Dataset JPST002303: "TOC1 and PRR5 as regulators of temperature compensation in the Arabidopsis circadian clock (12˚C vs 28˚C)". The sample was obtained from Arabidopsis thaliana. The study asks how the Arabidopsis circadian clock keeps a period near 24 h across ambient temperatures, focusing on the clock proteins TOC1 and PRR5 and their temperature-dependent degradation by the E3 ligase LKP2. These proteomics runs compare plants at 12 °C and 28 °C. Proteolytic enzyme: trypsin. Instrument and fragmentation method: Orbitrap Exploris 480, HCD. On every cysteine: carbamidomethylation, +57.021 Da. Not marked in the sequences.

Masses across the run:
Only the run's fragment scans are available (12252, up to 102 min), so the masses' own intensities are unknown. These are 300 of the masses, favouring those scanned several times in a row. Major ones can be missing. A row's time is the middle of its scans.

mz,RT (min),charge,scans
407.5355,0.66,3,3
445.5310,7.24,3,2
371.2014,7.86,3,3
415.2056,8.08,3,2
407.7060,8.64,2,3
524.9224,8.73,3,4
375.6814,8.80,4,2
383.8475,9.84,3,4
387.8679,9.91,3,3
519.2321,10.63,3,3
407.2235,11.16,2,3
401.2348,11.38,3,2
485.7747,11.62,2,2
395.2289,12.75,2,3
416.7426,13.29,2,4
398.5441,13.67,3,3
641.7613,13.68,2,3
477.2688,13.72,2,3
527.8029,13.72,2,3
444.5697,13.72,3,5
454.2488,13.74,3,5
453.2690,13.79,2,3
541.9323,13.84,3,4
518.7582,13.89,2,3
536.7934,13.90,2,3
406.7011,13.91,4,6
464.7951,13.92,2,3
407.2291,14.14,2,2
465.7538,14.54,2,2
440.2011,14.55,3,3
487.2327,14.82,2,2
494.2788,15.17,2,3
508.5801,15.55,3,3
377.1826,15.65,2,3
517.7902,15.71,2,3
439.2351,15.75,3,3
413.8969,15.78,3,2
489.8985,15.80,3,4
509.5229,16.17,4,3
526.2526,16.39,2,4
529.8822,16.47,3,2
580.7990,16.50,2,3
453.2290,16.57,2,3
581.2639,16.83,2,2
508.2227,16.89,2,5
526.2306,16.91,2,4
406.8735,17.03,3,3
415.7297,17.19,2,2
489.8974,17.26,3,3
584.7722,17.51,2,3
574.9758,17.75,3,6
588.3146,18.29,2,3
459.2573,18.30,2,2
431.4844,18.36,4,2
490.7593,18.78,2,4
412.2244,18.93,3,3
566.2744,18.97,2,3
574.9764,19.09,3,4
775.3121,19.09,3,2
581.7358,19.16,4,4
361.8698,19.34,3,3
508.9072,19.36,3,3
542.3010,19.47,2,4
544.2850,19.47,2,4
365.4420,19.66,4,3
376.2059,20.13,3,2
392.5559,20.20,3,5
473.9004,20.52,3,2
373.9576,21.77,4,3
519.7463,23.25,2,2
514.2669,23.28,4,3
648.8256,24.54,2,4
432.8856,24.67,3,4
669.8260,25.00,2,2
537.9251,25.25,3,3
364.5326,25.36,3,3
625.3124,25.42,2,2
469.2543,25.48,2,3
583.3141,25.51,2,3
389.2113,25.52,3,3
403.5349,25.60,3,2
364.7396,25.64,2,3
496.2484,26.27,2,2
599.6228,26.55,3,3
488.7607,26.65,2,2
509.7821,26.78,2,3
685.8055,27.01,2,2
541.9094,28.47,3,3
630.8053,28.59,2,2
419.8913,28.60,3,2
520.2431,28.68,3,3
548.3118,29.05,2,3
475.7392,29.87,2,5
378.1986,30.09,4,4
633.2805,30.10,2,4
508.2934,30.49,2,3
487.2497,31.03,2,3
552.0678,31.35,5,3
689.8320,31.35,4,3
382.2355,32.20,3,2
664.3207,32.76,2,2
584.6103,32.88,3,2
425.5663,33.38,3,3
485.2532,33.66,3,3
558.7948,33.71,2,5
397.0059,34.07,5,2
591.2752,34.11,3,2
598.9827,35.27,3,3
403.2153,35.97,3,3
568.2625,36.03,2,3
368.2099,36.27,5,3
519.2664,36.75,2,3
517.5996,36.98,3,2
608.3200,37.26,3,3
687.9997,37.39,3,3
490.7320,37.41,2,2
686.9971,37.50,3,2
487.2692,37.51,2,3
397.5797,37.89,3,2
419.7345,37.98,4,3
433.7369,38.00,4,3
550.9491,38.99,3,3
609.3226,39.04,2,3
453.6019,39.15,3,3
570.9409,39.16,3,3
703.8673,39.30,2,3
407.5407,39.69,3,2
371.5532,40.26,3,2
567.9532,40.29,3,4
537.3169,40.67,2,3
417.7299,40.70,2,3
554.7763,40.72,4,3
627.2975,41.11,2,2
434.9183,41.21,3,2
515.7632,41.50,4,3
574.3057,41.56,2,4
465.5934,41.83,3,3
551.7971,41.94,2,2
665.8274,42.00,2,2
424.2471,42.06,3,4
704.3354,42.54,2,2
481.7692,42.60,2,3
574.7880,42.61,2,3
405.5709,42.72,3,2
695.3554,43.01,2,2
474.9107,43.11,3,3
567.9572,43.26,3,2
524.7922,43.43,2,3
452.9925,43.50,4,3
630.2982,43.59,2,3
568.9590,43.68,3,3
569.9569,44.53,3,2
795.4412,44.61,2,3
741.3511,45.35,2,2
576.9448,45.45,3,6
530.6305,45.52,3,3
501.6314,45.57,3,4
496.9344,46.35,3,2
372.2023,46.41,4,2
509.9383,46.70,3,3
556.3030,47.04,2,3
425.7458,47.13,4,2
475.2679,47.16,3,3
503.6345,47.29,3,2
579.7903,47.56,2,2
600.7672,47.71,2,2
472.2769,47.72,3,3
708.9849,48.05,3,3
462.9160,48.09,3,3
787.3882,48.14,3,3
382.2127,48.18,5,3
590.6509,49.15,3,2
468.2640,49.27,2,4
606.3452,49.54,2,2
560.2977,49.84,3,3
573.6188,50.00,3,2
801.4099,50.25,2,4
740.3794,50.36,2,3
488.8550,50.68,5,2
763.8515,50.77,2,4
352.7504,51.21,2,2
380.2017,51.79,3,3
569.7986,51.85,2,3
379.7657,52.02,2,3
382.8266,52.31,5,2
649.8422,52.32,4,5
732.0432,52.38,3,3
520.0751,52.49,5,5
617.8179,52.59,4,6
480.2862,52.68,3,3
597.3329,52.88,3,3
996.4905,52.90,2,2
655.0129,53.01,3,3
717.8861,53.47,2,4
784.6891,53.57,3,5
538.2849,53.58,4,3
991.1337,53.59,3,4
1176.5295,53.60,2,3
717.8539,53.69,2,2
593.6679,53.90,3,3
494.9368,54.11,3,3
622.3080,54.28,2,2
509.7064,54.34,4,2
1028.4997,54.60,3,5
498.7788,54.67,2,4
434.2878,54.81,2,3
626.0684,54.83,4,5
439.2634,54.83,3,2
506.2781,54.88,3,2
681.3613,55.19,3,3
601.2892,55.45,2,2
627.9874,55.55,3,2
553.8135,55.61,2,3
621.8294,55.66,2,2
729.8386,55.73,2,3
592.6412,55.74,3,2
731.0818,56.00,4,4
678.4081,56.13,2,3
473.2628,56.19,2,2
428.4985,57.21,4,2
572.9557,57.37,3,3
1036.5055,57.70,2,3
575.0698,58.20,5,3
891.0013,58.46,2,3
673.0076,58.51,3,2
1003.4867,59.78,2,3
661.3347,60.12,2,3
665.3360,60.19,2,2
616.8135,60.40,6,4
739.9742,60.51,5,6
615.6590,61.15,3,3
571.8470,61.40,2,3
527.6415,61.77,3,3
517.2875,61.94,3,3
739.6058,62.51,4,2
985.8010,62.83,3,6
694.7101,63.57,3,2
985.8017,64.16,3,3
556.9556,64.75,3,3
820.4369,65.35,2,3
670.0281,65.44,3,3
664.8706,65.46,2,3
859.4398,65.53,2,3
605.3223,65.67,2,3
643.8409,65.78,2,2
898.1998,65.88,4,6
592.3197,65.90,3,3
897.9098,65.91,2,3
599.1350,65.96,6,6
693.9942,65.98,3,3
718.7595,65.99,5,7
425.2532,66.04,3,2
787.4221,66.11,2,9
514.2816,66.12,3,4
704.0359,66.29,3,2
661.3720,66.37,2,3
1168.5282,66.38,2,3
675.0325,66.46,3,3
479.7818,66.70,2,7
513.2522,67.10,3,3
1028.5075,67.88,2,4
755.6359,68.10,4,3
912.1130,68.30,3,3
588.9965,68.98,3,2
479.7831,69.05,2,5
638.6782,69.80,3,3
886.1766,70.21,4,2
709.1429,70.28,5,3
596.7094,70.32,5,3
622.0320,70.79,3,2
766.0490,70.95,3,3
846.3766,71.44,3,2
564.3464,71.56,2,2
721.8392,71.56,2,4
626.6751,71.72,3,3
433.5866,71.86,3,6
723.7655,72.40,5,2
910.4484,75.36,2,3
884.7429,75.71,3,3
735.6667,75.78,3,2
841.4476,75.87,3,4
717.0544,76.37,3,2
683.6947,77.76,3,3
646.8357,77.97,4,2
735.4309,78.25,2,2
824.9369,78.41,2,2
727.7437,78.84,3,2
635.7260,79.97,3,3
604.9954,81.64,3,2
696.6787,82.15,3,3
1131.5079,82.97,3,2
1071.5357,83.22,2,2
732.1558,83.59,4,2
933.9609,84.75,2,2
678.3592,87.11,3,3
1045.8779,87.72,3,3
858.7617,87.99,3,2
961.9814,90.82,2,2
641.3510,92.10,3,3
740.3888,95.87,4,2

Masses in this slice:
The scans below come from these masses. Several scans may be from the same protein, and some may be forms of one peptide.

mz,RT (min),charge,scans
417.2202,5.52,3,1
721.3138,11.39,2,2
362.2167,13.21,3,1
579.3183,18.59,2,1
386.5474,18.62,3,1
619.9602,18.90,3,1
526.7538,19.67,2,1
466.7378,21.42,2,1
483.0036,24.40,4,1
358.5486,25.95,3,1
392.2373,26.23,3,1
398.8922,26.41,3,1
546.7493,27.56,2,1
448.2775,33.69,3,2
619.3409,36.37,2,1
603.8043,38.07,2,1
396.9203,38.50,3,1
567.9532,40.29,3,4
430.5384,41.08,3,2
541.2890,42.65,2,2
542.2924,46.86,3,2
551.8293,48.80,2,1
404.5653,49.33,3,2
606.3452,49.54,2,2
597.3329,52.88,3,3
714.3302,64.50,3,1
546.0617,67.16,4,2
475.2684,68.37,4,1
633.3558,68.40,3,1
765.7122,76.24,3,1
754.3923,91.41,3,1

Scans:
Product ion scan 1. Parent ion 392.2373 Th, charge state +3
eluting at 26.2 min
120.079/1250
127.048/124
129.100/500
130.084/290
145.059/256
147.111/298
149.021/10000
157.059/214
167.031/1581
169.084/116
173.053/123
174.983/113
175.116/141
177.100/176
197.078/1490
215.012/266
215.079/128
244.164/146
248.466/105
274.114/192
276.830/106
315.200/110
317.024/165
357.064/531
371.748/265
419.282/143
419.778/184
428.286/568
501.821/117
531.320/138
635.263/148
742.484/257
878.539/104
Fragment matches:
y1	147.11
y5++	315.20
y6	742.48
y6++	371.75
y7++	428.29
y8++	501.82
b2	173.05
y1-H2O	129.10
y1-NH3	130.08
y7-H2O++	419.28
y7-NH3++	419.78
a2	145.06
F immonium	120.08
Leading candidate: DGFIIRKPTK - 0.90

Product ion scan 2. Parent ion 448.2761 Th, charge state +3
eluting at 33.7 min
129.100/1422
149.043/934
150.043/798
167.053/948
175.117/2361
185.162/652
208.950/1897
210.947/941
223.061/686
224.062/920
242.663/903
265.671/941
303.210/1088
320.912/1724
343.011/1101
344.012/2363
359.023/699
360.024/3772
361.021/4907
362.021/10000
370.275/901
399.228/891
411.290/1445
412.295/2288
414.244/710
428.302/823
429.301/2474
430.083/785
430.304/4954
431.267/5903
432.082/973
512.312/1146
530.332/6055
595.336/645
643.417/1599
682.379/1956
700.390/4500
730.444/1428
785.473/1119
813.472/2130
Fragment matches:
y1	175.12
y2	303.21
y3	431.27
y4	530.33
y4++	265.67
y5	643.42
y6	730.44
b3	399.23
b4	512.31
b6	700.39
b7	813.47
y3-NH3	414.24
b6-H2O	682.38
a7	785.47
Leading candidate: IRELTSLVQKR - 0.99

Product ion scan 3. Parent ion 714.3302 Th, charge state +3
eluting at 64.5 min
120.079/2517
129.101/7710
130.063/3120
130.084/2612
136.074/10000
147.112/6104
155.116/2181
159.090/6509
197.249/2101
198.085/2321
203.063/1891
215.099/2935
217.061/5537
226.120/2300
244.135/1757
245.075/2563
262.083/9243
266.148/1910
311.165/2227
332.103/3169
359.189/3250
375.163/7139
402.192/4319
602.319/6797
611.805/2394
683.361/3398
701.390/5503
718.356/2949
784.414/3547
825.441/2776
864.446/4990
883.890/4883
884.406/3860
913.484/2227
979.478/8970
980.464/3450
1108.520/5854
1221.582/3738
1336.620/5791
Fragment matches:
y1	147.11
y3	359.19
y5	602.32
y6	701.39
y7	864.45
y8	979.48
y9	1108.52
y10	1221.58
y11	1336.62
y12++	718.36
y15++	883.89
b2	262.08
b3	375.16
y1-H2O	129.10
y1-NH3	130.08
b2-CH4SO	198.09
b3-CH4SO	311.17
int. SD	203.06
int. VD	215.10
int. DE	245.08
int. SDE	332.10
Y immonium	136.07
Leading candidate: M(ox)NLSDEVDLEDYVSRPDK - 0.99

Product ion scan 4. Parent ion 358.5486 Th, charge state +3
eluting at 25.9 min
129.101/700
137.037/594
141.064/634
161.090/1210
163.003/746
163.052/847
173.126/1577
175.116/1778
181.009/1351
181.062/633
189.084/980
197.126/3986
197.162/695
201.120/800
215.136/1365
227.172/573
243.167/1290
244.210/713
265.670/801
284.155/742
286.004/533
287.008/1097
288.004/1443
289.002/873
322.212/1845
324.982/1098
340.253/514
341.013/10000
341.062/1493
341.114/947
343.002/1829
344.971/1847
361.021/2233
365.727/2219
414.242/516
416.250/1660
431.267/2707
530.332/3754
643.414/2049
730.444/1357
Relative to scan 2, the neutral mass is about 269.18 Da lighter. The peaks in common include scan 2's y1, y3, y4, y4++, y5 and y6.
Fragment matches:
y1	175.12
y3	431.27
y4	530.33
y4++	265.67
y5	643.41
y5++	322.21
y6	730.44
y6++	365.73
y7++	416.25
y3-NH3	414.24
a2	215.14
Leading candidate: ELTSLVQKR - 0.99

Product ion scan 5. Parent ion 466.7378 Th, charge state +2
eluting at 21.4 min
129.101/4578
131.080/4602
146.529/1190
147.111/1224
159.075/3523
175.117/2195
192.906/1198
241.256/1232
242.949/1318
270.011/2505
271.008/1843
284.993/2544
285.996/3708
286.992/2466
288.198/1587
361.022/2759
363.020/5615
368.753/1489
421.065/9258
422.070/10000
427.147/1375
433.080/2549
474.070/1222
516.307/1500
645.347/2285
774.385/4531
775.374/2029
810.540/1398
Fragment matches:
y1	175.12
y2	288.20
y4	516.31
y5	645.35
y6	774.39
b2	159.08
a2	131.08
Leading candidate: SAEEEVLR - 0.99

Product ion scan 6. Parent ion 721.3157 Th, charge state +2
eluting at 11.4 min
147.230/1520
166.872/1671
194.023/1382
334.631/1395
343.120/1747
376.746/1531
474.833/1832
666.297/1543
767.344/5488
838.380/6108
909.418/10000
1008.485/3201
Fragment matches:
y6	666.30
y7	767.34
y8	838.38
y9	909.42
y10	1008.49
Leading candidate: TDGCVAATSSESTR - 0.90

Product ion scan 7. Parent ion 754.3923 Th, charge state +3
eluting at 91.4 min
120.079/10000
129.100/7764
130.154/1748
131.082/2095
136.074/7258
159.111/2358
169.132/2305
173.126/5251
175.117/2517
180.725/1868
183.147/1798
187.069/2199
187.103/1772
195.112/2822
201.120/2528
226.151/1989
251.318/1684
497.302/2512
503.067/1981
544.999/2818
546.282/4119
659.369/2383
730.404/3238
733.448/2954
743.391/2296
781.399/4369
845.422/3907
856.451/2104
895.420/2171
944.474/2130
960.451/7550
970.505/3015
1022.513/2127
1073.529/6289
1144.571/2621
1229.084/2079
Fragment matches:
y1	175.12
y4	546.28
y5	659.37
y6	730.40
y7	845.42
y8	960.45
y9	1073.53
y10	1144.57
b7	743.39
b8	856.45
b9	970.51
a2	131.08
int. DA	187.07
F immonium	120.08
Leading candidate: GTEIDKVLNFAIDDAILEER - 0.99

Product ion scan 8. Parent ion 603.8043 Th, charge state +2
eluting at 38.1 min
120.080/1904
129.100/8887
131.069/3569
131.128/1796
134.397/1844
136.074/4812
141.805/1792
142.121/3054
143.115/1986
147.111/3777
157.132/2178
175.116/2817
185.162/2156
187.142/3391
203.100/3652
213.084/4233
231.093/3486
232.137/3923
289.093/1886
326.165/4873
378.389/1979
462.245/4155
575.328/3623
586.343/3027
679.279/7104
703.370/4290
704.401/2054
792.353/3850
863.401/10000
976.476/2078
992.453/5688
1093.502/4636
Fragment matches:
y1	175.12
y2	232.14
y4	462.25
y5	575.33
y8	992.45
y9	1093.50
b3-H2O	326.17
a2	187.14
Leading candidate: ITECQIMVGR - 0.99

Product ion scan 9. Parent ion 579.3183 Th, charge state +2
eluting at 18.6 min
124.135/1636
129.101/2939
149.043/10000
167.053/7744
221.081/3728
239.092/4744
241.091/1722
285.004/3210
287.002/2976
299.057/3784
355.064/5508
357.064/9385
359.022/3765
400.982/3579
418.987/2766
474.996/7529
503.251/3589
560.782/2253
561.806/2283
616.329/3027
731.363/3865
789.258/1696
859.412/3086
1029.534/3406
Fragment matches:
y5	503.25
y7	731.36
y8	859.41
y10	1029.53
Leading candidate: KGIQDIPSGSR - 0.90

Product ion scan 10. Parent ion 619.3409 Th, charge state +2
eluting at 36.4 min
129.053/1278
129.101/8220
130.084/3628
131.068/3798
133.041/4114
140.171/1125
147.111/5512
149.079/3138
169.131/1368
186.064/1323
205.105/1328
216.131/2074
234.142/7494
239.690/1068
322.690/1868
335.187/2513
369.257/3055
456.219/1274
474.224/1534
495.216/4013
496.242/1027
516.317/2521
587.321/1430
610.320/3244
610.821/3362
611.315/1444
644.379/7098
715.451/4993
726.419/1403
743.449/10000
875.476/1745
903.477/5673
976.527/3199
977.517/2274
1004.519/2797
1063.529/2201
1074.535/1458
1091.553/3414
Fragment matches:
y1	147.11
y2	234.14
y3	335.19
y4	495.22
b3	369.26
b4	516.32
b5	644.38
b5++	322.69
b6	743.45
b7	903.48
b8	1004.52
b9	1091.55
y1-H2O	129.10
y1-NH3	130.08
y2-H2O	216.13
b6-NH3	726.42
b9-NH3	1074.54
a6	715.45
a7	875.48
a8	976.53
precursor-H2O++	610.32
precursor-NH3++	610.82
C(cam) immonium	133.04
Leading candidate: RLVFQVCTSK - 0.99

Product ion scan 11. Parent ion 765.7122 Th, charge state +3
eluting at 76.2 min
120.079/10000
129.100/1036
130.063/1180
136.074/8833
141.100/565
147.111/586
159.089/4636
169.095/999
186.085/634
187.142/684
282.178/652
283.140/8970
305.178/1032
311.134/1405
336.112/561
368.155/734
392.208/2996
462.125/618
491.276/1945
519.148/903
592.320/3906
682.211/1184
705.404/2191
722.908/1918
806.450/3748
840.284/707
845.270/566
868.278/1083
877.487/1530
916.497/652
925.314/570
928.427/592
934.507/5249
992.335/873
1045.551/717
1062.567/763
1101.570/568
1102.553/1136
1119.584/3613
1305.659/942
Fragment matches:
y1	147.11
y16++	928.43
Y immonium	136.07
Leading candidate: ASPALMDLSTADEEDLYGRLK - 0.60; alternatively something else - 0.40

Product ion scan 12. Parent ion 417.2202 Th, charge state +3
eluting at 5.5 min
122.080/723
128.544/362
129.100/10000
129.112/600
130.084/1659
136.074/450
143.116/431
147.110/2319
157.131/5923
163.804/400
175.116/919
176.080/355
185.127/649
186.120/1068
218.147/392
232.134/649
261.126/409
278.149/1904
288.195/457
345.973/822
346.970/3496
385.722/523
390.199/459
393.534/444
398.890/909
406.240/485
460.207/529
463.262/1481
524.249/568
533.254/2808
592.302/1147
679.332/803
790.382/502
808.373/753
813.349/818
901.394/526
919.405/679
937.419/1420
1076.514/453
Fragment matches:
y1	147.11
y2	278.15
y3	406.24
y4	463.26
y4++	232.13
y5	592.30
y6	679.33
y7	808.37
y8	937.42
y9++	533.25
y10+++	393.53
b2	185.13
y1-H2O	129.10
y1-NH3	130.08
y2-NH3	261.13
y8-H2O	919.41
y8-H2O++	460.21
y9-H2O++	524.25
a2	157.13
int. GK	186.12
Leading candidate: AIKEESEGKMK - 0.99

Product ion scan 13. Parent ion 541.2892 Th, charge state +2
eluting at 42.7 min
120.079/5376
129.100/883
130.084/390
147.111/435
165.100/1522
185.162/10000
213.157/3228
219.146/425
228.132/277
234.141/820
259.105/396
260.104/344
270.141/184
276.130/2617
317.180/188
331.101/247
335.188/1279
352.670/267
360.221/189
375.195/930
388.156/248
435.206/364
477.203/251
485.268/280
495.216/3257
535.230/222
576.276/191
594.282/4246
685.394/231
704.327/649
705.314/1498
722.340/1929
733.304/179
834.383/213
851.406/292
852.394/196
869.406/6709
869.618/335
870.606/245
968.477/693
Relative to scan 10, the neutral mass is about 156.10 Da lighter. Recurring here: scan 10's y1, y2, y3 and y4. Shifted by that mass: scan 10's b3 to 213.16 (b2 here), b4 to 360.22 (b3 here).
Fragment matches:
y1	147.11
y2	234.14
y3	335.19
y4	495.22
y5	594.28
y6	722.34
y7	869.41
y7++	435.21
y8	968.48
b2	213.16
b3	360.22
y1-H2O	129.10
y1-NH3	130.08
y3-H2O	317.18
y4-H2O	477.20
y5-H2O	576.28
y6-H2O	704.33
y6-NH3	705.31
y6-H2O++	352.67
a2	185.16
int. QV	228.13
int. VC	260.10
int. FQ	276.13
int. VFQ	375.20
int. QVC	388.16
int. FQVC	535.23
F immonium	120.08
Leading candidate: LVFQVCTSK - 0.99

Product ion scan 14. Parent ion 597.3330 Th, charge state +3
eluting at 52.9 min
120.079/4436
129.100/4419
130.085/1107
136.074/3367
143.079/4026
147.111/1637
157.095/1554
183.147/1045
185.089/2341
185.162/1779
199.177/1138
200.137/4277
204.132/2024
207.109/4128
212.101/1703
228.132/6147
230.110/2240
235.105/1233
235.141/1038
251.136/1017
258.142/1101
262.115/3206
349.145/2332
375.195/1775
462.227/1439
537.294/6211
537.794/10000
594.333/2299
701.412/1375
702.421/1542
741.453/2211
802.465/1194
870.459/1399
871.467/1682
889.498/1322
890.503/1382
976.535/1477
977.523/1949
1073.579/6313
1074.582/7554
Fragment matches:
y1	147.11
y2	204.13
y9	802.47
y10	889.50
y11	976.54
y12	1073.58
y12++	537.29
b2	143.08
b3	230.11
y1-H2O	129.10
y1-NH3	130.09
b3-H2O	212.10
int. AVG	228.13
int. SFN	349.15
int. FNI	375.20
int. SFNI	462.23
F immonium	120.08
y10 isotope	890.50
y12 isotope	1074.58
Leading candidate: AASFNIIPSSTGAAKAVGK - 0.90

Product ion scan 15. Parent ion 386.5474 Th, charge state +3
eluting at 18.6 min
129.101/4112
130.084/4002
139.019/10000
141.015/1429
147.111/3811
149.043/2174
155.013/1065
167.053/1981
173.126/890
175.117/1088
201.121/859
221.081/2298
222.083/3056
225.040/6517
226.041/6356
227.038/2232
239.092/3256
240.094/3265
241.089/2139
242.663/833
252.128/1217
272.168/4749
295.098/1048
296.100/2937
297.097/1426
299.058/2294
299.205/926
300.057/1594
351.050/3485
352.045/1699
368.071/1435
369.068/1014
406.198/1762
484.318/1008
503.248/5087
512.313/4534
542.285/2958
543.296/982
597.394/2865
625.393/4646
Fragment matches:
y1	175.12
y4	406.20
y5	503.25
y5++	252.13
b3	299.21
b5	542.29
Leading candidate: KGIQDIPSGSR - 0.90

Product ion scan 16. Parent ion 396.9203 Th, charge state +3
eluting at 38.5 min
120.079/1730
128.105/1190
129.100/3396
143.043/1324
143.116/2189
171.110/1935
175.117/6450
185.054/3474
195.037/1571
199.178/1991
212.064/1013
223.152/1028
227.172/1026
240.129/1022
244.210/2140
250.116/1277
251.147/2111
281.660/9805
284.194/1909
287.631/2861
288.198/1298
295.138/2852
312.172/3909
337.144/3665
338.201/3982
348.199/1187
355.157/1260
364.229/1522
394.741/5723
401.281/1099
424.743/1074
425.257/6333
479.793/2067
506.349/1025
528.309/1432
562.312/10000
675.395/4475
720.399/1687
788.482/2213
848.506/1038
Fragment matches:
y1	175.12
y2	288.20
y3	401.28
y6	720.40
y7	848.51
y7++	424.74
b7	788.48
b7++	394.74
F immonium	120.08
Leading candidate: KLVKDGFIIR - 0.99

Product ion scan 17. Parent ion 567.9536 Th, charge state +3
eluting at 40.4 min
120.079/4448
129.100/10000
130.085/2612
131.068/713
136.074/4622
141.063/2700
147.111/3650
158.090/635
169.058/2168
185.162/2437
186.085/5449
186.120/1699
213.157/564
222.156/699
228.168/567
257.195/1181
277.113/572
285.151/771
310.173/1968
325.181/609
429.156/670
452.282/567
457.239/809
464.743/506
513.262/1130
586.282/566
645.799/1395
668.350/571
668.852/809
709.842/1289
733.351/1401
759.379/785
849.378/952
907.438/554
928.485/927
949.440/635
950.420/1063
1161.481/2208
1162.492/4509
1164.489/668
Fragment matches:
y1	147.11
y2	310.17
y3	457.24
y4	586.28
y5	733.35
y9	1161.48
b2	186.09
b3	285.15
y1-H2O	129.10
y1-NH3	130.09
b2-NH3	169.06
a2	158.09
int. VK	228.17
int. KK	257.20
int. FE	277.11
int. PDTD	429.16
F immonium	120.08
Y immonium	136.07
Leading candidate: ANVKKPDTDFEFYK - 0.99

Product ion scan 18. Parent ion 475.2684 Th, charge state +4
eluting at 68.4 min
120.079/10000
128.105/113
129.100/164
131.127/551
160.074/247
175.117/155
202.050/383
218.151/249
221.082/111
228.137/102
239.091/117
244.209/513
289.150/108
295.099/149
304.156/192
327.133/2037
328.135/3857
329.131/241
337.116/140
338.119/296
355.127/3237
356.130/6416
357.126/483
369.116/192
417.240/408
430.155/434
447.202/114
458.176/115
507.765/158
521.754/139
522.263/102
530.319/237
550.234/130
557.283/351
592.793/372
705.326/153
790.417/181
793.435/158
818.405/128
Fragment matches:
y1	175.12
y2	304.16
y3	417.24
y4	530.32
b9++	521.75
b10++	557.28
b11++	592.79
Leading candidate: LVEHSEHPLAALALIER - 0.90

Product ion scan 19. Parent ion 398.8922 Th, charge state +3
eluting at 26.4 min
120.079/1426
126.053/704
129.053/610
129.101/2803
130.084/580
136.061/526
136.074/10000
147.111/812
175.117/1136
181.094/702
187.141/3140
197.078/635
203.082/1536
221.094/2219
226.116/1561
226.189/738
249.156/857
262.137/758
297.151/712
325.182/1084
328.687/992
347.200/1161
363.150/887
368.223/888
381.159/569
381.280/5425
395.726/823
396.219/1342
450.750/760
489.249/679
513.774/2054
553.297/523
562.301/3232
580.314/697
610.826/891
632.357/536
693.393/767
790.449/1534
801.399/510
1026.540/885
Fragment matches:
y1	175.12
y4	580.31
y5	693.39
y5++	347.20
y6	790.45
y6++	395.73
y4-H2O	562.30
a2	249.16
Y immonium	136.07
Leading candidate: LYQPLYNKR - 0.99

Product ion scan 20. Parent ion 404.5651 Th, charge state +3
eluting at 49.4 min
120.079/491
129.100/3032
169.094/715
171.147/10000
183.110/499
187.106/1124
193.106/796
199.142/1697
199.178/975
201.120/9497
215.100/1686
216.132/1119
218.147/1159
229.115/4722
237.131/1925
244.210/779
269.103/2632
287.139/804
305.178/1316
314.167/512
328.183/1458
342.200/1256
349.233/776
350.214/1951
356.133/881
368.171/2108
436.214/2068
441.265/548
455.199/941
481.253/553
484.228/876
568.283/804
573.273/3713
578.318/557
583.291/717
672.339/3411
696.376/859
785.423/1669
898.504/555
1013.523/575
Fragment matches:
y2	218.15
y3	305.18
y4	436.21
y5	573.27
y5++	287.14
y6	672.34
y7	785.42
y8	898.50
y9	1013.52
b2	199.14
b3	314.17
y2-NH3	201.12
a2	171.15
int. VD-CO	187.11
int. VD	215.10
int. SK	216.13
int. DL	229.12
int. VH	237.13
int. HM	269.10
int. VDL	328.18
int. DLI	342.20
int. IVH	350.21
int. HMS	356.13
int. VHM	368.17
int. VDLI	441.27
int. VHMS	455.20
int. IVHM	481.25
int. HMSK	484.23
Leading candidate: VVDLIVHMSKA - 0.99

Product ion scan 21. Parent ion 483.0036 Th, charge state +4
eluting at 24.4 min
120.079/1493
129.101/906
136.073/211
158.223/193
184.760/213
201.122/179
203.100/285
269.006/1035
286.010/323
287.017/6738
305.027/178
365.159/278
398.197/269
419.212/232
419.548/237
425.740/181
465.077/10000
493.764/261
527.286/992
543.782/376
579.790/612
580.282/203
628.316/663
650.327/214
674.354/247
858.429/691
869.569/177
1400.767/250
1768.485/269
Fragment matches:
y7	858.43
y8++	493.76
y10++	579.79
y11++	628.32
y11+++	419.21
b4	527.29
b5	674.35
F immonium	120.08
y11+++ isotope	419.55
Leading candidate: QRIEFPGDKPKENNTR - 0.90

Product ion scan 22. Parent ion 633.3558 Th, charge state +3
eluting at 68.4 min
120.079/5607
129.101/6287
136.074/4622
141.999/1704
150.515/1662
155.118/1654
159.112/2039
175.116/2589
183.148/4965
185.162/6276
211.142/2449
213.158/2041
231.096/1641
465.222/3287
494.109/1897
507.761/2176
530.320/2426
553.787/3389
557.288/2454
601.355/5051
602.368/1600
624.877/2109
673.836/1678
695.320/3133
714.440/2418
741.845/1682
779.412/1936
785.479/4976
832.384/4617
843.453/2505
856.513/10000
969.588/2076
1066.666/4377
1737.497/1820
The same neutral mass as scan 18, in a different charge state and at about the same time. Recurring here: that scan's b10++, y1 and y4.
Fragment matches:
y1	175.12
y4	530.32
y5	601.36
y6	714.44
y7	785.48
y8	856.51
y9	969.59
y10	1066.67
y11++	602.37
y15++	843.45
b2	213.16
b6	695.32
b7	832.38
b8++	465.22
b10++	557.29
a2	185.16
int. PL-CO	183.15
int. PL	211.14
Leading candidate: LVEHSEHPLAALALIER - 0.99

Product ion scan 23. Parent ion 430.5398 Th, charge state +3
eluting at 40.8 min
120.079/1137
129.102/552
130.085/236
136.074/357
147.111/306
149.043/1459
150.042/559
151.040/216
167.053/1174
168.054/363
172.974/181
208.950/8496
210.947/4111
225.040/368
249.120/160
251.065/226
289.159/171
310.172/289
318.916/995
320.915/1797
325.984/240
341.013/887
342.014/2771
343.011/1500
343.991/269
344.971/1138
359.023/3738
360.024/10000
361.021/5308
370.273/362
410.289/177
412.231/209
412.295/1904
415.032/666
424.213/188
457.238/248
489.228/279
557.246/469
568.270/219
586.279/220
Against scan 17, this peptide measures about 412.24 Da lighter. Recurring here: that scan's y1, y2, y3 and y4.
Fragment matches:
y1	147.11
y2	310.17
y3	457.24
y4	586.28
b5	557.25
y1-H2O	129.10
y1-NH3	130.09
y4-H2O	568.27
b4-H2O	424.21
F immonium	120.08
Y immonium	136.07
Leading candidate: KPDTDFEFYK - 0.90

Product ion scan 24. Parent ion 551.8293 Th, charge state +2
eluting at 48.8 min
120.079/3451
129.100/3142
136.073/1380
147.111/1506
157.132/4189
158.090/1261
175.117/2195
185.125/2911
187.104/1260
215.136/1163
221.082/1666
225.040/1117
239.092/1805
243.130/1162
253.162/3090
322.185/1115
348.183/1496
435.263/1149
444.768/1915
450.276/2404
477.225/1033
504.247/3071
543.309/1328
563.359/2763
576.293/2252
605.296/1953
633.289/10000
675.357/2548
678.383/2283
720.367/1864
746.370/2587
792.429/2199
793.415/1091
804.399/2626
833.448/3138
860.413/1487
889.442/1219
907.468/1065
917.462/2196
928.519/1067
Fragment matches:
y1	175.12
y7	720.37
y8	833.45
b9	928.52
y1-NH3	158.09
b2-NH3	253.16
precursor-NH3++	543.31
F immonium	120.08
Leading candidate: IRIGINGFGR - 0.90

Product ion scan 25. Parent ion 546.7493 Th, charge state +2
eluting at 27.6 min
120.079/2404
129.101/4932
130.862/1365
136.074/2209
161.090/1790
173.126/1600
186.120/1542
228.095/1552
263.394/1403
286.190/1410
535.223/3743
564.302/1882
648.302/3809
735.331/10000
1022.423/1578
Fragment matches:
y7	735.33
b5-NH3++	228.10
Leading candidate: KDNGGTEESR - 0.60; alternatively something else - 0.40

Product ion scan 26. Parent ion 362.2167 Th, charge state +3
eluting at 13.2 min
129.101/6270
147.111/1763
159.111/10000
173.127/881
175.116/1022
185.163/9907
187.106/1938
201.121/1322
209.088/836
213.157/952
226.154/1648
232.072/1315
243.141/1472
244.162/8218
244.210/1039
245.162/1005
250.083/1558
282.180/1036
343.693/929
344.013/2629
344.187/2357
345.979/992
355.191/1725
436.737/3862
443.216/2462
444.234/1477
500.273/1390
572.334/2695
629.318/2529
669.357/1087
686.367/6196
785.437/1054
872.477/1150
Fragment matches:
y1	147.11
y2	244.16
y3++	187.11
y4	444.23
y5	572.33
y6	686.37
y6++	343.69
y7	785.44
y8	872.48
y8++	436.74
b2	213.16
y1-H2O	129.10
y2-H2O	226.15
y3-H2O	355.19
y6-NH3	669.36
b3-H2O	282.18
a2	185.16
int. IS-CO	173.13
int. IS	201.12
int. NK	243.14
int. NKAE	443.22
Leading candidate: VISVNKAEPK - 0.99

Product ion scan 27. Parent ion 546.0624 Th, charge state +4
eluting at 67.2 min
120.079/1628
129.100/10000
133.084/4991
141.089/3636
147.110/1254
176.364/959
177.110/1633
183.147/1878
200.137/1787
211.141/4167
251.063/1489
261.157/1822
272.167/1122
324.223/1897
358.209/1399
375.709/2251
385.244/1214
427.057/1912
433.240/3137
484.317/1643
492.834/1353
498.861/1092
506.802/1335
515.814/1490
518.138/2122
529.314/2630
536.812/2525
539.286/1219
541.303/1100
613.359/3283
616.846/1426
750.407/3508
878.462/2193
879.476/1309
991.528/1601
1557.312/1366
Fragment matches:
y2	272.17
y3	385.24
y4	484.32
y5	613.36
y6	750.41
y6++	375.71
y7	878.46
y11++	616.85
y18++	991.53
b2	200.14
b5	541.30
b11++	539.29
Leading candidate: AKLNNHGTLGALLQHEVLPR - 0.90

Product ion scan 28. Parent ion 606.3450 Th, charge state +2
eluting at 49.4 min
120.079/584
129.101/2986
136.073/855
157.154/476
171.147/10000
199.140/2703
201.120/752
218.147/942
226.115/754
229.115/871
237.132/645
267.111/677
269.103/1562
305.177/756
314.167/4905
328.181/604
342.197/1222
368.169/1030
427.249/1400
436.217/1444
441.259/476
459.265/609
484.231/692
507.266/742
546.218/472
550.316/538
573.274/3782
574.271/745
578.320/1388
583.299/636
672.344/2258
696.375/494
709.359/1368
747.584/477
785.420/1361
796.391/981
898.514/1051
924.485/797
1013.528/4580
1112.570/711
Same neutral mass as scan 20, at another charge and at about the same time. Shared peaks include that scan's y2, y3, y4, y5, y6, y7, y8 and y9.
Fragment matches:
y2	218.15
y3	305.18
y4	436.22
y5	573.27
y6	672.34
y7	785.42
y8	898.51
y9	1013.53
y9++	507.27
b2	199.14
b3	314.17
b4	427.25
y2-NH3	201.12
a2	171.15
int. DL	229.12
int. VH	237.13
int. HM	269.10
int. VDL	328.18
int. DLI	342.20
int. VHM	368.17
Leading candidate: VVDLIVHMSKA - 0.99

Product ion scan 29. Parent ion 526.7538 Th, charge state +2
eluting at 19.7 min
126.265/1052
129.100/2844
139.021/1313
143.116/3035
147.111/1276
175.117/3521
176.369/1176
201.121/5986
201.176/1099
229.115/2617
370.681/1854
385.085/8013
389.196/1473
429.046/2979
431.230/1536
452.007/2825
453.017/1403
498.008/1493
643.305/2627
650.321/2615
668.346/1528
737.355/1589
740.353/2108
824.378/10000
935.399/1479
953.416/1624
Fragment matches:
y1	175.12
y6	650.32
y7	737.36
y8	824.38
y9	953.42
b2	229.12
y9-H2O	935.40
a2	201.12
Leading candidate: VESSGGFVDR - 0.99

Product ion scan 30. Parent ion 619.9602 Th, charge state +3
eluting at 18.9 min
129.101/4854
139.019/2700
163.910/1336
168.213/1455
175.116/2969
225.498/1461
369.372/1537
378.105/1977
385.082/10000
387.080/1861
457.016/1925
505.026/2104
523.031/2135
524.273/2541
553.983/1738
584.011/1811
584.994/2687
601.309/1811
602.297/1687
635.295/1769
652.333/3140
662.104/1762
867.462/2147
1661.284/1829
Fragment matches:
y1	175.12
y4	524.27
y5	652.33
y7	867.46
Leading candidate: KM(ox)NEVDEESKQVSYR - 0.90

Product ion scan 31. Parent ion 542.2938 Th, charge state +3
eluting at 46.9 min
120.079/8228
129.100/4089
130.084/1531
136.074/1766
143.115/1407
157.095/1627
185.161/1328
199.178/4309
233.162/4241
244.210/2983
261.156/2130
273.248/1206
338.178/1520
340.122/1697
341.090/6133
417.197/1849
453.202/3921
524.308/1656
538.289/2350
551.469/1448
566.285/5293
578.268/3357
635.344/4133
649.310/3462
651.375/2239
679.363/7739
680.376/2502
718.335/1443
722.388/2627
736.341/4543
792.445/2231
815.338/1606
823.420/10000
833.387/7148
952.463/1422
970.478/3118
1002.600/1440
Fragment matches:
y6	578.27
y7	649.31
y8	736.34
y9	833.39
y9++	417.20
b5	566.29
b6	679.36
b7	792.45
y1-H2O	129.10
y1-NH3	130.08
y8-H2O	718.34
a2	199.18
a5	538.29
a6	651.38
int. SHL	338.18
int. DSH	340.12
int. LDSH	453.20
Leading candidate: LLDSHLIPSAGASESK - 0.90

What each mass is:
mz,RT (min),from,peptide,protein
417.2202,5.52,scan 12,AIKEESEGKMK,GAPC2
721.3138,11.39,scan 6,TDGCVAATSSESTR,MATH domain-containing protein (A0A384KF20)
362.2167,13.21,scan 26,VISVNKAEPK,RZ1B
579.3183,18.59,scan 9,KGIQDIPSGSR,At1g29350/F15D2_27 (Q8W0Z3)
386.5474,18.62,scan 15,KGIQDIPSGSR,At1g29350/F15D2_27 (Q8W0Z3)
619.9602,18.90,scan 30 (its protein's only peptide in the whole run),KM(ox)NEVDEESKQVSYR,HSP70-6 (rests on one peptide)
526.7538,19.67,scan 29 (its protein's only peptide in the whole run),VESSGGFVDR,Glycine-rich protein (A0A178WDW2) (rests on one peptide)
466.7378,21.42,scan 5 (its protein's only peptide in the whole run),SAEEEVLR,PUX8 (rests on one peptide)
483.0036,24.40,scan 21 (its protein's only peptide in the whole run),QRIEFPGDKPKENNTR,BBX19 (rests on one peptide)
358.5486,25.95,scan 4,ELTSLVQKR,RPS3A (or a close relative)
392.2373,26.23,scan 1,DGFIIRKPTK,RPL19A (or a close relative)
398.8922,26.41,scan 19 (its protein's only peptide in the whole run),LYQPLYNKR,NAP1;3 (rests on one peptide)
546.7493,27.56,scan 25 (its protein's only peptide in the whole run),KDNGGTEESR (uncertain),"Uncharacterized protein (F4IKG5), if the peptide is right (rests on one peptide)"
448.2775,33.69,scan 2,IRELTSLVQKR,RPS3A (or a close relative)
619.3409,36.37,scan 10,RLVFQVCTSK,RPT3
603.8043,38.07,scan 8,ITECQIMVGR,RZ1B
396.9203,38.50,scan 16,KLVKDGFIIR,RPL19A (or a close relative)
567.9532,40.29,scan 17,ANVKKPDTDFEFYK,RPT3
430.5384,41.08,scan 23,KPDTDFEFYK,RPT3
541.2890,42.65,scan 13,LVFQVCTSK,RPT3
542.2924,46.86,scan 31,LLDSHLIPSAGASESK,GRF6
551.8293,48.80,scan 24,IRIGINGFGR,GAPC2 (or a close relative)
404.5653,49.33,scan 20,VVDLIVHMSKA,GAPC2 (or a close relative)
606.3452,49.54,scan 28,VVDLIVHMSKA,GAPC2 (or a close relative)
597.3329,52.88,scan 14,AASFNIIPSSTGAAKAVGK,GAPC2 (or a close relative)
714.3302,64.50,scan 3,M(ox)NLSDEVDLEDYVSRPDK,RPT3
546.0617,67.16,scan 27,AKLNNHGTLGALLQHEVLPR,VDAC2
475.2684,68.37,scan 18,LVEHSEHPLAALALIER,MATH domain-containing protein (A0A384KF20)
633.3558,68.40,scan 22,LVEHSEHPLAALALIER,MATH domain-containing protein (A0A384KF20)
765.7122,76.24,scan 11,ASPALMDLSTADEEDLYGRLK (uncertain),"RPT3, if the peptide is right"
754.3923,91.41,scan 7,GTEIDKVLNFAIDDAILEER,ADK1

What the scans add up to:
- Scans 1 and 16: 2 peptides of Large ribosomal subunit protein eL19x (RPL19A, Q9SRX2). These scans cover residues 43-56 of its 214 residues. Each could also come from a close relative.
- Scans 2 and 4: 2 peptides of Small ribosomal subunit protein uS3z (RPS3A, Q9SIP7). These scans cover residues 66-76 of its 250 residues. Each could also come from a close relative.
- Scans 3, 10, 13, 17 and 23: 5 peptides of 26S proteasome regulatory subunit 6B homolog (RPT3, Q9SEI4). These scans cover residues 332-359 and 395-408 of its 408 residues. Scan 11 may belong here too.
- Scans 6, 18 and 22: 2 peptides of MATH domain-containing protein (AXX17_At2g21090, A0A384KF20). These scans cover residues 863-876 and 1007-1023 of its 1674 residues.
- Scans 8 and 26: 2 peptides of Glycine-rich RNA-binding protein RZ1B (RZ1B, O22703). These scans cover residues 38-47 and 82-91 of its 292 residues.
- Scans 12, 14, 20, 24 and 28: 4 peptides of Glyceraldehyde-3-phosphate dehydrogenase GAPC2, cytosolic (GAPC2, Q9FX54). These scans cover residues 6-15, 205-223, 265-275 and 328-338 of its 338 residues. 3 of the peptides could also come from a close relative.